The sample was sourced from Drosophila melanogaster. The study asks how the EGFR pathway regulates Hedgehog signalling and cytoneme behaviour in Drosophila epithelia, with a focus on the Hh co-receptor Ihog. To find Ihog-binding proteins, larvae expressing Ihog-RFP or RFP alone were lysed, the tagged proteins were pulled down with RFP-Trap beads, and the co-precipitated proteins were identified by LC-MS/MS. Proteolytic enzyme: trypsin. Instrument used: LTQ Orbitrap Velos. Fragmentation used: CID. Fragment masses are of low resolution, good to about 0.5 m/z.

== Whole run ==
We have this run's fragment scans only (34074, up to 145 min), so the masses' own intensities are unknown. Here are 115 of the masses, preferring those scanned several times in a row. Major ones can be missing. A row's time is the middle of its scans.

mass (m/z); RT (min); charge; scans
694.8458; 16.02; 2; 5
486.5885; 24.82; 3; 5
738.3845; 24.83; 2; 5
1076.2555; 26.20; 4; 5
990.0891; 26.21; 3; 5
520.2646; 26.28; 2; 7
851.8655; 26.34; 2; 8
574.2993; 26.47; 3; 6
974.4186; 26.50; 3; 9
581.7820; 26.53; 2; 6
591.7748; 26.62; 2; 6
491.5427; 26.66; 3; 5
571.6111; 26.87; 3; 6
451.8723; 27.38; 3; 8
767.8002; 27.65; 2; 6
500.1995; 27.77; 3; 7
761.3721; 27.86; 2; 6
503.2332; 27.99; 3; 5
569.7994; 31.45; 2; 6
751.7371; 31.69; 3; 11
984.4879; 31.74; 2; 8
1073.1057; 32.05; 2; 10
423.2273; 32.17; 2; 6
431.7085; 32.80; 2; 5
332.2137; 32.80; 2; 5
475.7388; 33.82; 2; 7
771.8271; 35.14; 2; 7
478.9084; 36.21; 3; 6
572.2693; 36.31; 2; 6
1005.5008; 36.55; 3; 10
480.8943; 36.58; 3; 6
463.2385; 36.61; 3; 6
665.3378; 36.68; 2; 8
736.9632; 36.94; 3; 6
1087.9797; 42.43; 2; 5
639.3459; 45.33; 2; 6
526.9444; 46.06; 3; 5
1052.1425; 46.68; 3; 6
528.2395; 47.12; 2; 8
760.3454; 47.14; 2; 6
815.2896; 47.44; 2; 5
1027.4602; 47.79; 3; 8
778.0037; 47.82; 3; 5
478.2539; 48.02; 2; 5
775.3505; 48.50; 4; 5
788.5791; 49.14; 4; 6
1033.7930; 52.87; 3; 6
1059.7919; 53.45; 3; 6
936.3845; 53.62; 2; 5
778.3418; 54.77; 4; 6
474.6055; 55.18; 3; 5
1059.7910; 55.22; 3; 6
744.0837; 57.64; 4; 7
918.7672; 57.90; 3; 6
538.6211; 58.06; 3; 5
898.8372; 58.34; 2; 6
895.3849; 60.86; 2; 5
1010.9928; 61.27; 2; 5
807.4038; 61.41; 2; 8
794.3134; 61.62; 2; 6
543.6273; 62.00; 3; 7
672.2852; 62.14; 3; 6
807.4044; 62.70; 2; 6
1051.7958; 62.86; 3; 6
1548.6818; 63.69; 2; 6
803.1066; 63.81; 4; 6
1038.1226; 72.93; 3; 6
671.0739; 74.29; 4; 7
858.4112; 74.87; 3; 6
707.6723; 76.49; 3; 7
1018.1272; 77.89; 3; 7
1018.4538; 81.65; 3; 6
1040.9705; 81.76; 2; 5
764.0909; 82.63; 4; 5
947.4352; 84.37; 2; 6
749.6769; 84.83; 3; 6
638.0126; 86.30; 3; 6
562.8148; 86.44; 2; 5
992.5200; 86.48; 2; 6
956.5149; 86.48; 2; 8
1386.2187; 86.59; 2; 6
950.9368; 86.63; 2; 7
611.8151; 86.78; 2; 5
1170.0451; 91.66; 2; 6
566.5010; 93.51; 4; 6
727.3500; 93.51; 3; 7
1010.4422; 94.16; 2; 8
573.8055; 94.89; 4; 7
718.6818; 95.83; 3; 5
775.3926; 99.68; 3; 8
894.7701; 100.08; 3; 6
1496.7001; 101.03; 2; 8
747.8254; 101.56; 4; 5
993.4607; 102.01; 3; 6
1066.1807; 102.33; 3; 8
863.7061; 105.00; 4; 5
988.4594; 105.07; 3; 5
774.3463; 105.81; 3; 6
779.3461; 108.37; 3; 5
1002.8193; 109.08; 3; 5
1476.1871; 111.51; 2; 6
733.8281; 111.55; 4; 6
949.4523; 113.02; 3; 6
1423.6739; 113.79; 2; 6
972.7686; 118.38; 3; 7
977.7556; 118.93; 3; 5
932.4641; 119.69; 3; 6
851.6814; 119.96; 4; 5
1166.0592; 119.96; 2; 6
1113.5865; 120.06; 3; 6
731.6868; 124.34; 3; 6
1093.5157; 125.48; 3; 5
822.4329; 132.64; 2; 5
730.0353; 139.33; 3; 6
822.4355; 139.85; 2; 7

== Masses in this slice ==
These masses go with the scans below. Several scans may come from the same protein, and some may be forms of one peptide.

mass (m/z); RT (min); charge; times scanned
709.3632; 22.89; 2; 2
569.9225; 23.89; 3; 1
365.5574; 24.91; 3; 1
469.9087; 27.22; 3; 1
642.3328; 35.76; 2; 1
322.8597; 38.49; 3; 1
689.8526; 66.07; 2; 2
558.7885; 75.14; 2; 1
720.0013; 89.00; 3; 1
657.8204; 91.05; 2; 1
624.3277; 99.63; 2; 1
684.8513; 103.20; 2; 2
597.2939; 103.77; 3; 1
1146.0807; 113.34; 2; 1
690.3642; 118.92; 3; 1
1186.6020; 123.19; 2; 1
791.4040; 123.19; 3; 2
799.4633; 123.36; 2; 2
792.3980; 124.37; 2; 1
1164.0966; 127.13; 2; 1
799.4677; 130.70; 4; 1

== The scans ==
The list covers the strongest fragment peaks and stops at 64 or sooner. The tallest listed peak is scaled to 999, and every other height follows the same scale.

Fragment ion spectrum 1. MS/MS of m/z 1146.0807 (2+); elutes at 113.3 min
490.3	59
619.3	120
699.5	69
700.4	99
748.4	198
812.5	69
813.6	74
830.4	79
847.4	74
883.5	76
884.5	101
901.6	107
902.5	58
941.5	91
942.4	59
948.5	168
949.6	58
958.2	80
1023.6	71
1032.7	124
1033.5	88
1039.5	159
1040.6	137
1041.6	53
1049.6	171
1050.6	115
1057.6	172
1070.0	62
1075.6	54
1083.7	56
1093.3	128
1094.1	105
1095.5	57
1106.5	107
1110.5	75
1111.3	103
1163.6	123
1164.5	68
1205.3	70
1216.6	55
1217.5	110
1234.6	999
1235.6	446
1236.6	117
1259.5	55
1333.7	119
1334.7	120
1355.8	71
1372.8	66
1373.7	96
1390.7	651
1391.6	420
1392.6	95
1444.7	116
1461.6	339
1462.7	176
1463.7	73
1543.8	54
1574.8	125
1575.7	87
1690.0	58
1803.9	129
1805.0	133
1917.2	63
Peptide call: QVFLGGDLAGVANTTVESVNDGK - confident, 99%
Ion assignments: 619.3: y6, 699.5: b7-H2O, 700.4: b7-NH3, 748.4: y7, 812.5: b8-H2O, 813.6: b8-NH3, 847.4: y8, 883.5: b9-H2O, 884.5: b9-NH3, 901.6: b9, 941.5: b10-NH3, 942.4: b10-NH3 13C, 948.5: y9, 949.6: y9 13C, 1023.6: y21-H2O^2, 1032.7: y21^2, 1039.5: b11-H2O, 1049.6: y10, 1050.6: y10 13C, 1057.6: b11, 1110.5: b12-H2O, 1163.6: y11, 1164.5: y11 13C, 1216.6: y12-H2O, 1217.5: y12-NH3, 1234.6: y12, 1235.6: y12 13C, 1333.7: y13, 1334.7: y13 13C, 1372.8: y14-H2O, 1373.7: y14-NH3, 1390.7: y14, 1391.6: y14 13C, 1444.7: b15, 1461.6: y15, 1462.7: y15 13C, 1543.8: b16, 1574.8: y16, 1575.7: y16 13C, 1690.0: y17, 1803.9: y19, 1805.0: y19 13C

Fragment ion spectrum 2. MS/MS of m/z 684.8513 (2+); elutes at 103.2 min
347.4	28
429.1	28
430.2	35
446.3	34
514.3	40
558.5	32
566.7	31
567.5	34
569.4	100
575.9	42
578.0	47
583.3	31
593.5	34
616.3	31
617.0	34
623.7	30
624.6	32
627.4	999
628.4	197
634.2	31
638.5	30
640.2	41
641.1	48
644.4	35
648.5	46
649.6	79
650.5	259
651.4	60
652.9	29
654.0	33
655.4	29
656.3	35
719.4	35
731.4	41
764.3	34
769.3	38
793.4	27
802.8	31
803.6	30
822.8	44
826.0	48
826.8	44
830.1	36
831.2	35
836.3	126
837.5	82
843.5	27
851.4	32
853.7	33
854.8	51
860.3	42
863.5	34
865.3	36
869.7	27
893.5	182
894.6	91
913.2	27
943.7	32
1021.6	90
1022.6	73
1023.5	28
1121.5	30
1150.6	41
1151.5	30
Peptide call: AFEQGWGFVVTK - confident, 99%
Ion assignments: 347.4: y3, 446.3: y4, 593.5: y5, 650.5: y6, 651.4: y6 13C, 719.4: b6, 836.3: y7, 837.5: y7 13C, 893.5: y8, 894.6: y8 13C, 1021.6: y9, 1121.5: b10, 1150.6: y10, 1151.5: y10 13C

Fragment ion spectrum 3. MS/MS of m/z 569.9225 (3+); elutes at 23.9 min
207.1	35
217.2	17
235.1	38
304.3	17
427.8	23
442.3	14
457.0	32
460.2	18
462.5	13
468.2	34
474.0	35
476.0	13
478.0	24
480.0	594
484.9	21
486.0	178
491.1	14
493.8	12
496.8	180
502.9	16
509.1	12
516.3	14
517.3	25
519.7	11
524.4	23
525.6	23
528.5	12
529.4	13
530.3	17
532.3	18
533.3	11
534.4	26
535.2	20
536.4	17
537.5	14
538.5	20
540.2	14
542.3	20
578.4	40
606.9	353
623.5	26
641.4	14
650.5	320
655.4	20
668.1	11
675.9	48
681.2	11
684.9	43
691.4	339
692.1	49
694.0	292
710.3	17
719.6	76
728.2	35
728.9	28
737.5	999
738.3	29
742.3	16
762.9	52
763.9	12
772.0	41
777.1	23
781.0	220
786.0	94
Peptide call: FSSSSGYGGGSSRVC[+57.0215]GR - confident, 99%
Ion assignments: 207.1: a2, 235.1: b2, 486.0: y15-H2O^3, 496.8: y10^2, 578.4: y11^2, 606.9: y12^2, 650.5: y13^2, 694.0: y14^2, 737.5: y15^2, 781.0: y16^2

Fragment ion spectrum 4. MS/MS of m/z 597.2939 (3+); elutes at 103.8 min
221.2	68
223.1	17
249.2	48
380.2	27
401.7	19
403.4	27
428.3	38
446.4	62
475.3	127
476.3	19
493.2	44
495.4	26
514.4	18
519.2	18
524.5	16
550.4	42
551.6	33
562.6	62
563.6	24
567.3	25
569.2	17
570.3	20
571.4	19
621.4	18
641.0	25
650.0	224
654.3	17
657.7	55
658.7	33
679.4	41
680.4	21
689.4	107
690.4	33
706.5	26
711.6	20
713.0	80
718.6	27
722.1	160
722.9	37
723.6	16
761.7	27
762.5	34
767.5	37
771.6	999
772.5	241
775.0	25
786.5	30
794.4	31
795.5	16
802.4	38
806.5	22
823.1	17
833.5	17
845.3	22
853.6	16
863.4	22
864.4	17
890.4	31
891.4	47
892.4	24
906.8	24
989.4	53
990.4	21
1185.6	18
Peptide call: TFVEDKIYDEFVER - confident, 99%
Ion assignments: 221.2: a2, 249.2: b2, 403.4: y3, 550.4: y4, 657.7: y10^2, 679.4: y5, 680.4: y5 13C, 722.1: y11^2, 771.6: y12^2, 794.4: y6, 795.5: y6 13C, 833.5: b7, 845.3: y13^2

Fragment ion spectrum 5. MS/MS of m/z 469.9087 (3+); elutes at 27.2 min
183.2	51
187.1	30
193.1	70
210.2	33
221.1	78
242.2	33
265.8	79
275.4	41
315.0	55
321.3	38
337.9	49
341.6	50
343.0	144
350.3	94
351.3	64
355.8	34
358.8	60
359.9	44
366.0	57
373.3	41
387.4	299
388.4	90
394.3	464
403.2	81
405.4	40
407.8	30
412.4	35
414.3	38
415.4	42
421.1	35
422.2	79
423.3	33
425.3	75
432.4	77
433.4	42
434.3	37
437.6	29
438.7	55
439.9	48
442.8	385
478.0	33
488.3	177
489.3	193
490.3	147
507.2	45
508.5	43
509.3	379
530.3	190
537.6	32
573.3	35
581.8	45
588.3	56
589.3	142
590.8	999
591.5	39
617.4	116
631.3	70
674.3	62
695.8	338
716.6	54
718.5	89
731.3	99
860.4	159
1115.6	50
Peptide call: QVYDEGGEAAIKK - confident, 99%
Ion assignments: 210.2: b2-H2O, 275.4: y2, 358.8: y7^2, 387.4: y8^2, 394.3: y11^3, 442.8: y9-H2O^2, 488.3: b4-H2O, 489.3: b4-NH3, 509.3: y10^2, 530.3: y5, 590.8: y11^2, 617.4: b5-H2O, 716.6: y7, 731.3: b7-H2O, 860.4: b8-H2O

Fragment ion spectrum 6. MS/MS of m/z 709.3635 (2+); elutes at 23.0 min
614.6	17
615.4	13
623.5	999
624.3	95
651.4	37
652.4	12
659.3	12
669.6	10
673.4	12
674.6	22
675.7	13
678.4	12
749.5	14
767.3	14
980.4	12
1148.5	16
Peptide call: ATPPASNGAPNPAPR - probable, 90%
Ion assignments: 623.5: y13^2, 651.4: y6, 652.4: y6 13C

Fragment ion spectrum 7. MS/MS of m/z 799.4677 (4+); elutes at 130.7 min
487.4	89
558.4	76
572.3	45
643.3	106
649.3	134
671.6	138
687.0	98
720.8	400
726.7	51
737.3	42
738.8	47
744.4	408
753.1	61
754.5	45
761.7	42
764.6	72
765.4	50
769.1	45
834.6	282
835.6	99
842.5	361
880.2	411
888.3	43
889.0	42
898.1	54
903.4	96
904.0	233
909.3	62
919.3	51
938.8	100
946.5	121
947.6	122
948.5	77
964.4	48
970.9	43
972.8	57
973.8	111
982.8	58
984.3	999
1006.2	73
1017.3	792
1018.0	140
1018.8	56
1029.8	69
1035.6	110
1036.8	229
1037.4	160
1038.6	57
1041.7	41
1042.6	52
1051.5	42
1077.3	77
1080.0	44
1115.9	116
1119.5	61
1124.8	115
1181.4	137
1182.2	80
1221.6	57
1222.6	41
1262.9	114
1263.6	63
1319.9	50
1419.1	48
Peptide call: LGPALATGNTIVLKPAEQTSLTALYIAQLVK - probable, 90%
Ion assignments: 487.4: y4, 558.4: y5, 671.6: y6, 834.6: y7, 835.6: y7 13C, 888.3: b18^2, 938.8: b19^2, 947.6: y8, 948.5: y8 13C, 1115.9: b23-H2O^2, 1124.8: b23^2, 1181.4: b24^2, 1262.9: b25^2, 1319.9: y12, 1419.1: b28^2

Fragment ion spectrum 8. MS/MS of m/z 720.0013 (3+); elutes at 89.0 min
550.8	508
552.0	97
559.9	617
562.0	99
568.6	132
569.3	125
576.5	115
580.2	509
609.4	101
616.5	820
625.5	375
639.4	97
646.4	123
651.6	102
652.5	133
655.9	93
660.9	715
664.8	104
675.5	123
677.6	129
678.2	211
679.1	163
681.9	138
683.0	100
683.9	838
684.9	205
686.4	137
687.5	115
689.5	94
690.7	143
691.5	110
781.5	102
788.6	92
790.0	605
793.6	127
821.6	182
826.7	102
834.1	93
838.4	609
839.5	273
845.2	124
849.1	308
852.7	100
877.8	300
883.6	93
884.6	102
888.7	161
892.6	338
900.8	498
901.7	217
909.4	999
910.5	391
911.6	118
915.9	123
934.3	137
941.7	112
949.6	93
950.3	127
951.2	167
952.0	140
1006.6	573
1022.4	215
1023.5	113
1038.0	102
Peptide call: NADHAAPPC[+57.0215]TTLANDFSDIK - confident, 99%
Ion assignments: 580.2: b6, 609.4: y5, 625.5: b12^2, 660.9: b13^2, 790.0: y14^2, 838.4: y7, 839.5: y7 13C, 849.1: b16^2, 892.6: b17^2, 909.4: y8, 910.5: y8 13C, 934.3: b9, 1006.6: b19^2, 1022.4: y9 or y19^2

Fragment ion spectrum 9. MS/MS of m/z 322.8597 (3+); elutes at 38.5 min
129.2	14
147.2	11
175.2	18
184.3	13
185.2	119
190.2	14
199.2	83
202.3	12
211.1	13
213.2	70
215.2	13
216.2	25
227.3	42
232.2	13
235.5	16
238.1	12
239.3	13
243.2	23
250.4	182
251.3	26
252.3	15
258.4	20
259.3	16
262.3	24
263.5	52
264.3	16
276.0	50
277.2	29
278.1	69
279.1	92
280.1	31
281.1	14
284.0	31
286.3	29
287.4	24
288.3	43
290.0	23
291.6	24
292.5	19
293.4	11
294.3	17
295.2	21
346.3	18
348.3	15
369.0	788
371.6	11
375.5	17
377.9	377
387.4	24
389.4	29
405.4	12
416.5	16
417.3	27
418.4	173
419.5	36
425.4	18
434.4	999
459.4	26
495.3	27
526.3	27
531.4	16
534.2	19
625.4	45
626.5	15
Peptide call: VLEVHIEK - confident, 99%
Ion assignments: 185.2: a2, 213.2: b2, 369.0: y6-H2O^2, 377.9: y6^2, 389.4: y3, 434.4: y7^2, 526.3: y4, 625.4: y5, 626.5: y5 13C

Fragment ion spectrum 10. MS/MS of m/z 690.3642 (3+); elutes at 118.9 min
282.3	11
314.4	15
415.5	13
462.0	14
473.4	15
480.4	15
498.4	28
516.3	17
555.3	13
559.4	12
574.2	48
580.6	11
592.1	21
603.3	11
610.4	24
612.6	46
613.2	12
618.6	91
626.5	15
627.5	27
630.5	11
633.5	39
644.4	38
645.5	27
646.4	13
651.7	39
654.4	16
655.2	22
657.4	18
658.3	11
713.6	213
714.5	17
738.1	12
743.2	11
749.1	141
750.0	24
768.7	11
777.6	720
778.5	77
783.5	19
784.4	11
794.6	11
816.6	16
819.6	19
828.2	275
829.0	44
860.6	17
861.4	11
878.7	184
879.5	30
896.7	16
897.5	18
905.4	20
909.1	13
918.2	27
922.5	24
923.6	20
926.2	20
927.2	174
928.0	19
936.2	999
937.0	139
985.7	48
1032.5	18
Peptide call: VVDTTGAGDAFIGALAHNLAR - confident, 99%
Ion assignments: 498.4: b5-H2O, 592.1: y11^2, 610.4: y5, 618.6: y19-H2O^3 or y12-H2O^2, 627.5: y12^2, 644.4: b7, 713.6: y14^2, 749.1: y15^2, 777.6: y16^2, 828.2: y17^2, 878.7: y18^2, 922.5: y9, 927.2: y19-H2O^2, 936.2: y19^2, 985.7: y20^2

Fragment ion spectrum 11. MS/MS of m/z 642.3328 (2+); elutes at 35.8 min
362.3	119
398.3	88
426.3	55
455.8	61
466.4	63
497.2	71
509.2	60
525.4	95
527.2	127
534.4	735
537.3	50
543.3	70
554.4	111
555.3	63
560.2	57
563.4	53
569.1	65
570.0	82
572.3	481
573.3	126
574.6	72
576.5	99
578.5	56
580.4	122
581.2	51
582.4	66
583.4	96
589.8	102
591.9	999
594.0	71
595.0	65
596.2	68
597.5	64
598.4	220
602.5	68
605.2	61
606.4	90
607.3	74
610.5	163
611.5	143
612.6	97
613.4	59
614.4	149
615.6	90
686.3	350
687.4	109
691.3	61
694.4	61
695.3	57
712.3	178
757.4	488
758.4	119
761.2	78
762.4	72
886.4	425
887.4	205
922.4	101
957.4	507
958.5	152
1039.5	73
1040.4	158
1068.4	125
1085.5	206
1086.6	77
Peptide call: TPQAEANPLSQK - confident, 99%
Ion assignments: 362.3: y3, 398.3: b4, 509.2: b5-H2O, 527.2: b5, 534.4: y10-H2O^2, 543.3: y10^2, 572.3: y5, 573.3: y5 13C, 591.9: y11^2, 686.3: y6, 687.4: y6 13C, 694.4: b7-H2O, 712.3: b7, 757.4: y7, 758.4: y7 13C, 886.4: y8, 887.4: y8 13C, 922.4: b9, 957.4: y9, 958.5: y9 13C, 1085.5: y10, 1086.6: y10 13C

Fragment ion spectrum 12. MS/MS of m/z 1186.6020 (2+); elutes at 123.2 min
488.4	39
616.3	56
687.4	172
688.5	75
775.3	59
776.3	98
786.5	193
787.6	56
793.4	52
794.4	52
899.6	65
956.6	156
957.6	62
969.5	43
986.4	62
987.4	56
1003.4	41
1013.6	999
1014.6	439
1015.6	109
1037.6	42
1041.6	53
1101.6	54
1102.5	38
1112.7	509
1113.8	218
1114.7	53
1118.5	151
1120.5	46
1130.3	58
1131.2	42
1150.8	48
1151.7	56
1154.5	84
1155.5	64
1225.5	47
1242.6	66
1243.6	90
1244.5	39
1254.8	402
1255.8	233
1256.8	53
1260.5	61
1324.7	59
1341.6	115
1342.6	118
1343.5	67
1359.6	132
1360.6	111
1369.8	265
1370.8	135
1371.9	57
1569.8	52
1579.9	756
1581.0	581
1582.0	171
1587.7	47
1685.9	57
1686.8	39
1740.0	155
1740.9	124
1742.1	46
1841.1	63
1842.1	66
Peptide call: IC[+57.0215]SGNTC[+57.0215]PLDAAVGGIVAQEVLK - confident, 99%
Ion assignments: 488.4: y4, 687.4: y6, 688.5: y6 13C, 775.3: b7-H2O, 776.3: b7-NH3, 786.5: y7, 787.6: y7 13C, 793.4: b7, 899.6: y8, 956.6: y9, 957.6: y9 13C, 986.4: b9-NH3, 1003.4: b9, 1013.6: y10, 1014.6: y10 13C, 1101.6: b10-NH3, 1102.5: b10-NH3 13C, 1112.7: y11, 1113.8: y11 13C, 1118.5: b10, 1130.3: y22^2, 1242.6: b12-H2O, 1243.6: b12-NH3, 1244.5: b12-NH3 13C, 1254.8: y13, 1255.8: y13 13C, 1260.5: b12, 1341.6: b13-H2O, 1342.6: b13-NH3, 1343.5: b13-NH3 13C, 1359.6: b13, 1360.6: b13 13C, 1369.8: y14, 1370.8: y14 13C, 1569.8: b16-NH3, 1579.9: y16, 1581.0: y16 13C, 1685.9: b17, 1686.8: b17 13C, 1740.0: y17, 1740.9: y17 13C, 1841.1: y18, 1842.1: y18 13C

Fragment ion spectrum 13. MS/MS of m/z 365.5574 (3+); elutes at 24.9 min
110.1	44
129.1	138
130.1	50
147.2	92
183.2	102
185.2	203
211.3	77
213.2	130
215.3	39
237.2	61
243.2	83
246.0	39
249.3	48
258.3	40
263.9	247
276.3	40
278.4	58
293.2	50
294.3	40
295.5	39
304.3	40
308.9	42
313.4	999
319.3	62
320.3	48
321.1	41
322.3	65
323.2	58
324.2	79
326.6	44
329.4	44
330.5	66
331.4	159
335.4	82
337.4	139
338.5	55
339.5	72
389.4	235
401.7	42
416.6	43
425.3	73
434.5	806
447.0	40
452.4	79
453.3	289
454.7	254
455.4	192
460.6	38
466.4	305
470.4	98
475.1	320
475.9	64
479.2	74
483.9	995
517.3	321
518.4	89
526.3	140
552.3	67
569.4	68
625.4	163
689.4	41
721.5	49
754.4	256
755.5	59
Relative to scan 9, this peptide measures about 128.09 Da heavier. Shared peaks include scan 9's y3, y4, y5 and y7^2.
Peptide call: KVLEVHIEK - confident, 99%
Ion assignments: 110.1: H immonium, 129.1: y1-H2O, 147.2: y1, 263.9: y4^2, 313.4: y5^2 or a3, 389.4: y3, 434.5: y7^2, 470.4: b4, 475.1: b8^2, 483.9: y8^2, 526.3: y4, 569.4: b5, 625.4: y5, 754.4: y6, 755.5: y6 13C

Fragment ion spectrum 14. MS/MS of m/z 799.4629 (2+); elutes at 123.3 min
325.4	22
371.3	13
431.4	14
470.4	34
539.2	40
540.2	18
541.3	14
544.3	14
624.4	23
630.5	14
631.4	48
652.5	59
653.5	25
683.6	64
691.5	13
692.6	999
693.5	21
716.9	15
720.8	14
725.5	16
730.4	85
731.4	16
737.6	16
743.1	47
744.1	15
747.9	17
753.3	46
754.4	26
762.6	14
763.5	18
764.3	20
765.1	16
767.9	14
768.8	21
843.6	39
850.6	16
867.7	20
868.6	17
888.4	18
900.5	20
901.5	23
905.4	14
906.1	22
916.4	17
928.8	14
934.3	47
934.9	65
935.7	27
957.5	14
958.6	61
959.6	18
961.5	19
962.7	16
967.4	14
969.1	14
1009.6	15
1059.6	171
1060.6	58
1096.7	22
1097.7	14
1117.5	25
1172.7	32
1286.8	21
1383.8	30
Peptide call: LTPNITDIVSIAAAAK - confident, 99%
Ion assignments: 539.2: b5, 540.2: b5 13C, 631.4: y7, 692.6: y14^2, 730.4: y8, 731.4: y8 13C, 743.1: y15^2, 843.6: y9, 958.6: y10, 959.6: y10 13C, 1059.6: y11, 1060.6: y11 13C, 1172.7: y12, 1286.8: y13, 1383.8: y14

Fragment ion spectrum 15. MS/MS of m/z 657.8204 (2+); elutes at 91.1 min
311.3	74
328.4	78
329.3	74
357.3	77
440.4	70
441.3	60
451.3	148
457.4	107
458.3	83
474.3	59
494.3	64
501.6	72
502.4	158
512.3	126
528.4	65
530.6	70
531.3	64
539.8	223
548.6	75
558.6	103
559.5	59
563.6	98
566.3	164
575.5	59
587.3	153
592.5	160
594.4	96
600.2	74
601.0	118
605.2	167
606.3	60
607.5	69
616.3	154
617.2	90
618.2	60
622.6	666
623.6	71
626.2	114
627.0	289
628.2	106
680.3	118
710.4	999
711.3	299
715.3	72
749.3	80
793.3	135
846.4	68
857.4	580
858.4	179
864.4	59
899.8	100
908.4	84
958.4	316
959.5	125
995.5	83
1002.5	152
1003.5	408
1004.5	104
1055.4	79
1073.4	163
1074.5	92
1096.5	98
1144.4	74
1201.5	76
Peptide call: LGADTFGSDYLR - confident, 99%
Ion assignments: 451.3: y3, 566.3: y4, 587.3: b6-H2O, 605.2: b6, 606.3: b6 13C, 710.4: y6, 711.3: y6 13C, 749.3: b8, 846.4: b9-H2O, 857.4: y7, 858.4: y7 13C, 864.4: b9, 958.4: y8, 959.5: y8 13C, 1055.4: y9-H2O, 1073.4: y9, 1074.5: y9 13C, 1144.4: y10, 1201.5: y11

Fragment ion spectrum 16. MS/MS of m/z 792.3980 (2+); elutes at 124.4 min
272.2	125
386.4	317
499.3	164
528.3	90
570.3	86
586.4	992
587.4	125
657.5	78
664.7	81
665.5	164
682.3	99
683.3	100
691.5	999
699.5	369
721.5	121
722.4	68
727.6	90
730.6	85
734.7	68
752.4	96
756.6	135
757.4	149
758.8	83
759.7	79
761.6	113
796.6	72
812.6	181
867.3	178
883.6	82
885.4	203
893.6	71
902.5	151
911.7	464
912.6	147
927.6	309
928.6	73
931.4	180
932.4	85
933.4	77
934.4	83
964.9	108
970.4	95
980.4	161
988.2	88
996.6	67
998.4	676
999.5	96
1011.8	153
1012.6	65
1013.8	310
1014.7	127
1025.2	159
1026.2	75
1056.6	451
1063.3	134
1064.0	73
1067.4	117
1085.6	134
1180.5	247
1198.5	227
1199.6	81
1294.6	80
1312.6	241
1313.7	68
Peptide call: DSPDIEDLLSLNPR - confident, 99%
Ion assignments: 272.2: y2, 386.4: y3, 499.3: y4, 528.3: b5, 586.4: y5, 587.4: y5 13C, 657.5: b6, 691.5: y12^2, 699.5: y6, 812.6: y7, 867.3: b8-H2O, 885.4: b8, 927.6: y8, 928.6: y8 13C, 980.4: b9-H2O, 998.4: b9, 999.5: b9 13C, 1056.6: y9, 1067.4: b10-H2O, 1085.6: b10, 1180.5: b11-H2O, 1198.5: b11, 1199.6: b11 13C, 1294.6: b12-H2O, 1312.6: b12, 1313.7: b12 13C

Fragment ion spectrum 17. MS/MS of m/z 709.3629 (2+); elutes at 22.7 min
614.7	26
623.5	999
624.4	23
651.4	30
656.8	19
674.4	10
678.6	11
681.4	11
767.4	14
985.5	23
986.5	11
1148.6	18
Peptide call: ATPPASNGAPNPAPR - possible, 60%
Ion assignments: 623.5: y13^2, 651.4: y6, 767.4: b9

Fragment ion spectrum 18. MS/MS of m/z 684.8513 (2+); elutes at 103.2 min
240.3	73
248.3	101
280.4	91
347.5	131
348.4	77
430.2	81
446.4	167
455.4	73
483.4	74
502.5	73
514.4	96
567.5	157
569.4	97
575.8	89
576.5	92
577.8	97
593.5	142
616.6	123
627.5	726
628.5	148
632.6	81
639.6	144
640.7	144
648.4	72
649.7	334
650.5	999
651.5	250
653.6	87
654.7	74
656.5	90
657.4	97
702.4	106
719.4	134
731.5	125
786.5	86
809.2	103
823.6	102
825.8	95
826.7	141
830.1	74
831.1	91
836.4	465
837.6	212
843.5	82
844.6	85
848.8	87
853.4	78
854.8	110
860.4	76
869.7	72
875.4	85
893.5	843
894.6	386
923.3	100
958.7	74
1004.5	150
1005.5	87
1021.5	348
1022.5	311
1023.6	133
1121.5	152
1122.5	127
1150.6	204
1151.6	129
Same precursor as scan 2 and at about the same time. Recurring here: scan 2's y3, y4, y5, y6, y7, y8, y9 and y10.
Peptide call: AFEQGWGFVVTK - confident, 99%
Ion assignments: 248.3: y2, 347.5: y3, 446.4: y4, 502.5: y9-H2O^2, 575.8: y10^2, 593.5: y5, 649.7: y11^2, 650.5: y6, 651.5: y6 13C, 702.4: b6-NH3, 719.4: b6, 836.4: y7, 837.6: y7 13C, 893.5: y8, 894.6: y8 13C, 923.3: b8, 1004.5: b9-H2O or y9-NH3, 1021.5: y9, 1121.5: b10, 1122.5: b10 13C, 1150.6: y10, 1151.6: y10 13C

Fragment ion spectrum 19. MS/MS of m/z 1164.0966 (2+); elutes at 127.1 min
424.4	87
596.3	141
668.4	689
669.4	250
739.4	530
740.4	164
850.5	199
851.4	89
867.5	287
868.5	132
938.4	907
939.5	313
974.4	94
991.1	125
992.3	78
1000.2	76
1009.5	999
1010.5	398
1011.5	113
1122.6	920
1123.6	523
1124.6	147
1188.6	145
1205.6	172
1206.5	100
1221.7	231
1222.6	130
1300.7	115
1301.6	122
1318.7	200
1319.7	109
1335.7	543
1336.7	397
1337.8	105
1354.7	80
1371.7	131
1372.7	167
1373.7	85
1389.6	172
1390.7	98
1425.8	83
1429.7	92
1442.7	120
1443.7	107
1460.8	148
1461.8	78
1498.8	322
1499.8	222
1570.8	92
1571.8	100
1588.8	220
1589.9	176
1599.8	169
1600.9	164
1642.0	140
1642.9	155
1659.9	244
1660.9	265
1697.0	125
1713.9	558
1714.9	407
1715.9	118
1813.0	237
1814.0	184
Peptide call: AGTVWVNTYNVLAAQAPFGGYK - confident, 99%
Ion assignments: 596.3: b6-H2O, 668.4: y6, 669.4: y6 13C, 739.4: y7, 740.4: y7 13C, 850.5: y8-NH3, 851.4: y8-NH3 13C, 867.5: y8, 868.5: y8 13C, 938.4: y9, 939.5: y9 13C, 974.4: b9-H2O, 1000.2: y18^2, 1009.5: y10, 1010.5: y10 13C, 1122.6: y11, 1123.6: y11 13C, 1188.6: b11-NH3, 1205.6: b11, 1206.5: b11 13C, 1221.7: y12, 1222.6: y12 13C, 1300.7: b12-H2O, 1301.6: b12-NH3, 1318.7: b12, 1319.7: b12 13C, 1335.7: y13, 1336.7: y13 13C, 1371.7: b13-H2O, 1372.7: b13-NH3, 1373.7: b13-NH3 13C, 1389.6: b13, 1390.7: b13 13C, 1442.7: b14-H2O, 1460.8: b14, 1461.8: b14 13C, 1498.8: y14, 1499.8: y14 13C, 1570.8: b15-H2O, 1571.8: b15-NH3, 1588.8: b15, 1589.9: b15 13C, 1599.8: y15, 1600.9: y15 13C, 1642.9: b16-NH3, 1659.9: b16, 1660.9: b16 13C, 1713.9: y16, 1714.9: y16 13C, 1813.0: y17, 1814.0: y17 13C

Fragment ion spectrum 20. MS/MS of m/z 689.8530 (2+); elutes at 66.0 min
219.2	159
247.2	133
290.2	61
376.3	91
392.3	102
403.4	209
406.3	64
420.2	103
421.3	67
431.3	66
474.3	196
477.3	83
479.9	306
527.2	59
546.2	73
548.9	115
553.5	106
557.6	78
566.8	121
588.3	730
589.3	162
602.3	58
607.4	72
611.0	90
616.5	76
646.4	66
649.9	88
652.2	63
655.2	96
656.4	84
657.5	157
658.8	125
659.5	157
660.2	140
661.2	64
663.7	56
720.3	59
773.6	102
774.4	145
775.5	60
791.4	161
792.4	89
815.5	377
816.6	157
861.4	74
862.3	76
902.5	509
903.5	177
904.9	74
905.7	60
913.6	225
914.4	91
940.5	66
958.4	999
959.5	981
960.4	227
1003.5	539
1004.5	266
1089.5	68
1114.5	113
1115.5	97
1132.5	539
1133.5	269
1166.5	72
Peptide call: FVETSQVNALDR - confident, 99%
Ion assignments: 219.2: a2, 247.2: b2, 290.2: y2, 376.3: b3, 474.3: y4, 477.3: b4, 546.2: b5-H2O, 566.8: y10^2, 588.3: y5, 589.3: y5 13C, 607.4: y11-H2O^2, 616.5: y11^2, 774.4: b7-NH3, 775.5: b7-NH3 13C, 791.4: b7, 792.4: b7 13C, 815.5: y7, 816.6: y7 13C, 902.5: y8, 903.5: y8 13C, 905.7: b8, 958.4: b9-H2O, 1003.5: y9, 1004.5: y9 13C, 1089.5: b10, 1132.5: y10, 1133.5: y10 13C

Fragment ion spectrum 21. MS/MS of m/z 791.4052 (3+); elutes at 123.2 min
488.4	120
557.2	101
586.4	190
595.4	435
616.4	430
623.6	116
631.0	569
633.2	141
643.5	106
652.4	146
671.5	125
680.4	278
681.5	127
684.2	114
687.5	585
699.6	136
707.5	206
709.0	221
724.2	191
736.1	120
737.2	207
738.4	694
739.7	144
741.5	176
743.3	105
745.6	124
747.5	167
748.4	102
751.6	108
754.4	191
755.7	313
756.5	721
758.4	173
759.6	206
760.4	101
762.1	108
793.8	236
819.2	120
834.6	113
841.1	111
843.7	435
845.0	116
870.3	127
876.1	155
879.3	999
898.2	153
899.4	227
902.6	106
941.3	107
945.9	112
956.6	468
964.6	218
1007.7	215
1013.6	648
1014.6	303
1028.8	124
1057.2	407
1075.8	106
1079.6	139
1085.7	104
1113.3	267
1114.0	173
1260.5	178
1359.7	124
Same neutral mass as scan 12, at another charge and at about the same time. The peaks in common include that scan's b12, b13, y4, y6, y9 and y10.
Peptide call: IC[+57.0215]SGNTC[+57.0215]PLDAAVGGIVAQEVLK - probable, 90%
Ion assignments: 488.4: y4, 557.2: y11^2, 595.4: b11^2, 616.4: y5, 631.0: b12^2, 633.2: b6, 680.4: b13^2, 687.5: y6, 709.0: b14^2, 834.6: b17-H2O^2, 843.7: b17^2, 879.3: b18^2, 956.6: y9, 1007.7: b20^2, 1013.6: y10, 1014.6: y10 13C, 1057.2: b21^2, 1260.5: b12, 1359.7: b13

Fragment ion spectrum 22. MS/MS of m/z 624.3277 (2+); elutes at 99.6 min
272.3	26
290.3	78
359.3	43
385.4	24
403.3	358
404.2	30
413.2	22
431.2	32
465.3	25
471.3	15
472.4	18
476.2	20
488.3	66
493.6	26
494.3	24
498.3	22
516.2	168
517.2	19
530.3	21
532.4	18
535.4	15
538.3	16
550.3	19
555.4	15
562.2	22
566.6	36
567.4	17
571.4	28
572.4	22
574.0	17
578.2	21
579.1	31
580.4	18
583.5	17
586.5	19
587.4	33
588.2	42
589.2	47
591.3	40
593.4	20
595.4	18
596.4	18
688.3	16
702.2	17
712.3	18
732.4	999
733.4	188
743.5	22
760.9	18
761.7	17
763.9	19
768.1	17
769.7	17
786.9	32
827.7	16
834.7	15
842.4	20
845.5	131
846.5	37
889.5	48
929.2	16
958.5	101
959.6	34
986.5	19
Peptide call: C[+57.0215]ELLPYLSPR - confident, 99%
Ion assignments: 272.3: y2, 290.3: b2, 359.3: y3, 403.3: b3, 404.2: b3 13C, 488.3: a4, 498.3: b4-H2O, 516.2: b4, 517.2: b4 13C, 732.4: y6, 733.4: y6 13C, 845.5: y7, 846.5: y7 13C, 889.5: b7, 958.5: y8 or b8-H2O

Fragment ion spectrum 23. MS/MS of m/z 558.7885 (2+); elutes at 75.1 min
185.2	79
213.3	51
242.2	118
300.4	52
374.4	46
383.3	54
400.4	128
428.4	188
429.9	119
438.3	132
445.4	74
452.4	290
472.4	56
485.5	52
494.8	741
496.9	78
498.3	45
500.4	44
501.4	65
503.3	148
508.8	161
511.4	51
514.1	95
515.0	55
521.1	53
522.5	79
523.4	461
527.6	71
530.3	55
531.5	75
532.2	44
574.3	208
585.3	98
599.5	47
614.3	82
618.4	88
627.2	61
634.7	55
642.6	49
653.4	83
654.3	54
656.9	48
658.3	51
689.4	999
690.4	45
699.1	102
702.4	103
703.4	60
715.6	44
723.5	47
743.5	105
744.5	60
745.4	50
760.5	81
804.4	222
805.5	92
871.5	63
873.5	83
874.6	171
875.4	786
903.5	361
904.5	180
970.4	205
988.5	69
Peptide call: GALWDAEQVK - confident, 99%
Ion assignments: 242.2: b3, 374.4: y3, 428.4: b4, 438.3: y7^2, 494.8: y8^2, 503.3: y4, 530.3: y9^2, 574.3: y5, 614.3: b6, 689.4: y6, 690.4: y6 13C, 743.5: b7, 744.5: b7 13C, 871.5: b8, 875.4: y7, 970.4: b9, 988.5: y8

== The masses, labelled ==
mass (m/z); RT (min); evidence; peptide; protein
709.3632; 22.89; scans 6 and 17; ATPPASNGAPNPAPR; su(r)
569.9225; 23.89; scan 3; FSSSSGYGGGSSRVC[+57.0215]GR; KRT9 of Homo sapiens (or a close relative), a contaminant
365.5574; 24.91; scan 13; KVLEVHIEK; Droj2
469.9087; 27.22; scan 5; QVYDEGGEAAIKK; Droj2
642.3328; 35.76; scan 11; TPQAEANPLSQK; su(r)
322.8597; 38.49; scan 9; VLEVHIEK; Droj2
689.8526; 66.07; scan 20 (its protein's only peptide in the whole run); FVETSQVNALDR; Lst8 (rests on one peptide)
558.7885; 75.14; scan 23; GALWDAEQVK; su(r)
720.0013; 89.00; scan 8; NADHAAPPC[+57.0215]TTLANDFSDIK; su(r)
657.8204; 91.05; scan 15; LGADTFGSDYLR; Ribokinase (O77425)
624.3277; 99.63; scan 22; C[+57.0215]ELLPYLSPR; su(r)
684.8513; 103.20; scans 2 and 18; AFEQGWGFVVTK; su(r)
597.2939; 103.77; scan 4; TFVEDKIYDEFVER; aldehyde dehydrogenase (NAD(+)) (Q4QPQ0)
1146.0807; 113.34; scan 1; QVFLGGDLAGVANTTVESVNDGK; su(r)
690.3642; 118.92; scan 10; VVDTTGAGDAFIGALAHNLAR; Ribokinase (O77425)
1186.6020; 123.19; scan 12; IC[+57.0215]SGNTC[+57.0215]PLDAAVGGIVAQEVLK; Uba1
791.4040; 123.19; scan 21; IC[+57.0215]SGNTC[+57.0215]PLDAAVGGIVAQEVLK; Uba1
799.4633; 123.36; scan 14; LTPNITDIVSIAAAAK; su(r)
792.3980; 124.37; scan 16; DSPDIEDLLSLNPR; su(r)
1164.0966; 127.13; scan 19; AGTVWVNTYNVLAAQAPFGGYK; aldehyde dehydrogenase (NAD(+)) (Q4QPQ0)
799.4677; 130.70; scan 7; LGPALATGNTIVLKPAEQTSLTALYIAQLVK; aldehyde dehydrogenase (NAD(+)) (Q4QPQ0)

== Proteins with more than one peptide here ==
- Scans 1, 2, 6, 8, 11, 14, 16, 18, 22 and 23: 9 peptides of Dihydropyrimidine dehydrogenase [NADP(+)] (su(r), Q4TWT4). These scans cover residues 10-23, 46-65, 175-186, 384-393, 473-495, 558-569, 705-720 and 896-920 of its 1031 residues. Scan 17 may belong here too.
- Scans 4, 7 and 19: 3 peptides of aldehyde dehydrogenase (NAD(+)) (Q4QPQ0). These scans cover residues 242-272, 370-383 and 511-532 of its 563 residues.
- Scans 5, 9 and 13: 3 peptides of DnaJ-like-2, isoform A (Droj2, Q9VFV9). These scans cover residues 62-74 and 212-220 of its 403 residues.
- Scans 10 and 15: 2 peptides of Ribokinase (Dmel\CG13369, O77425). These scans cover residues 63-74 and 251-271 of its 304 residues.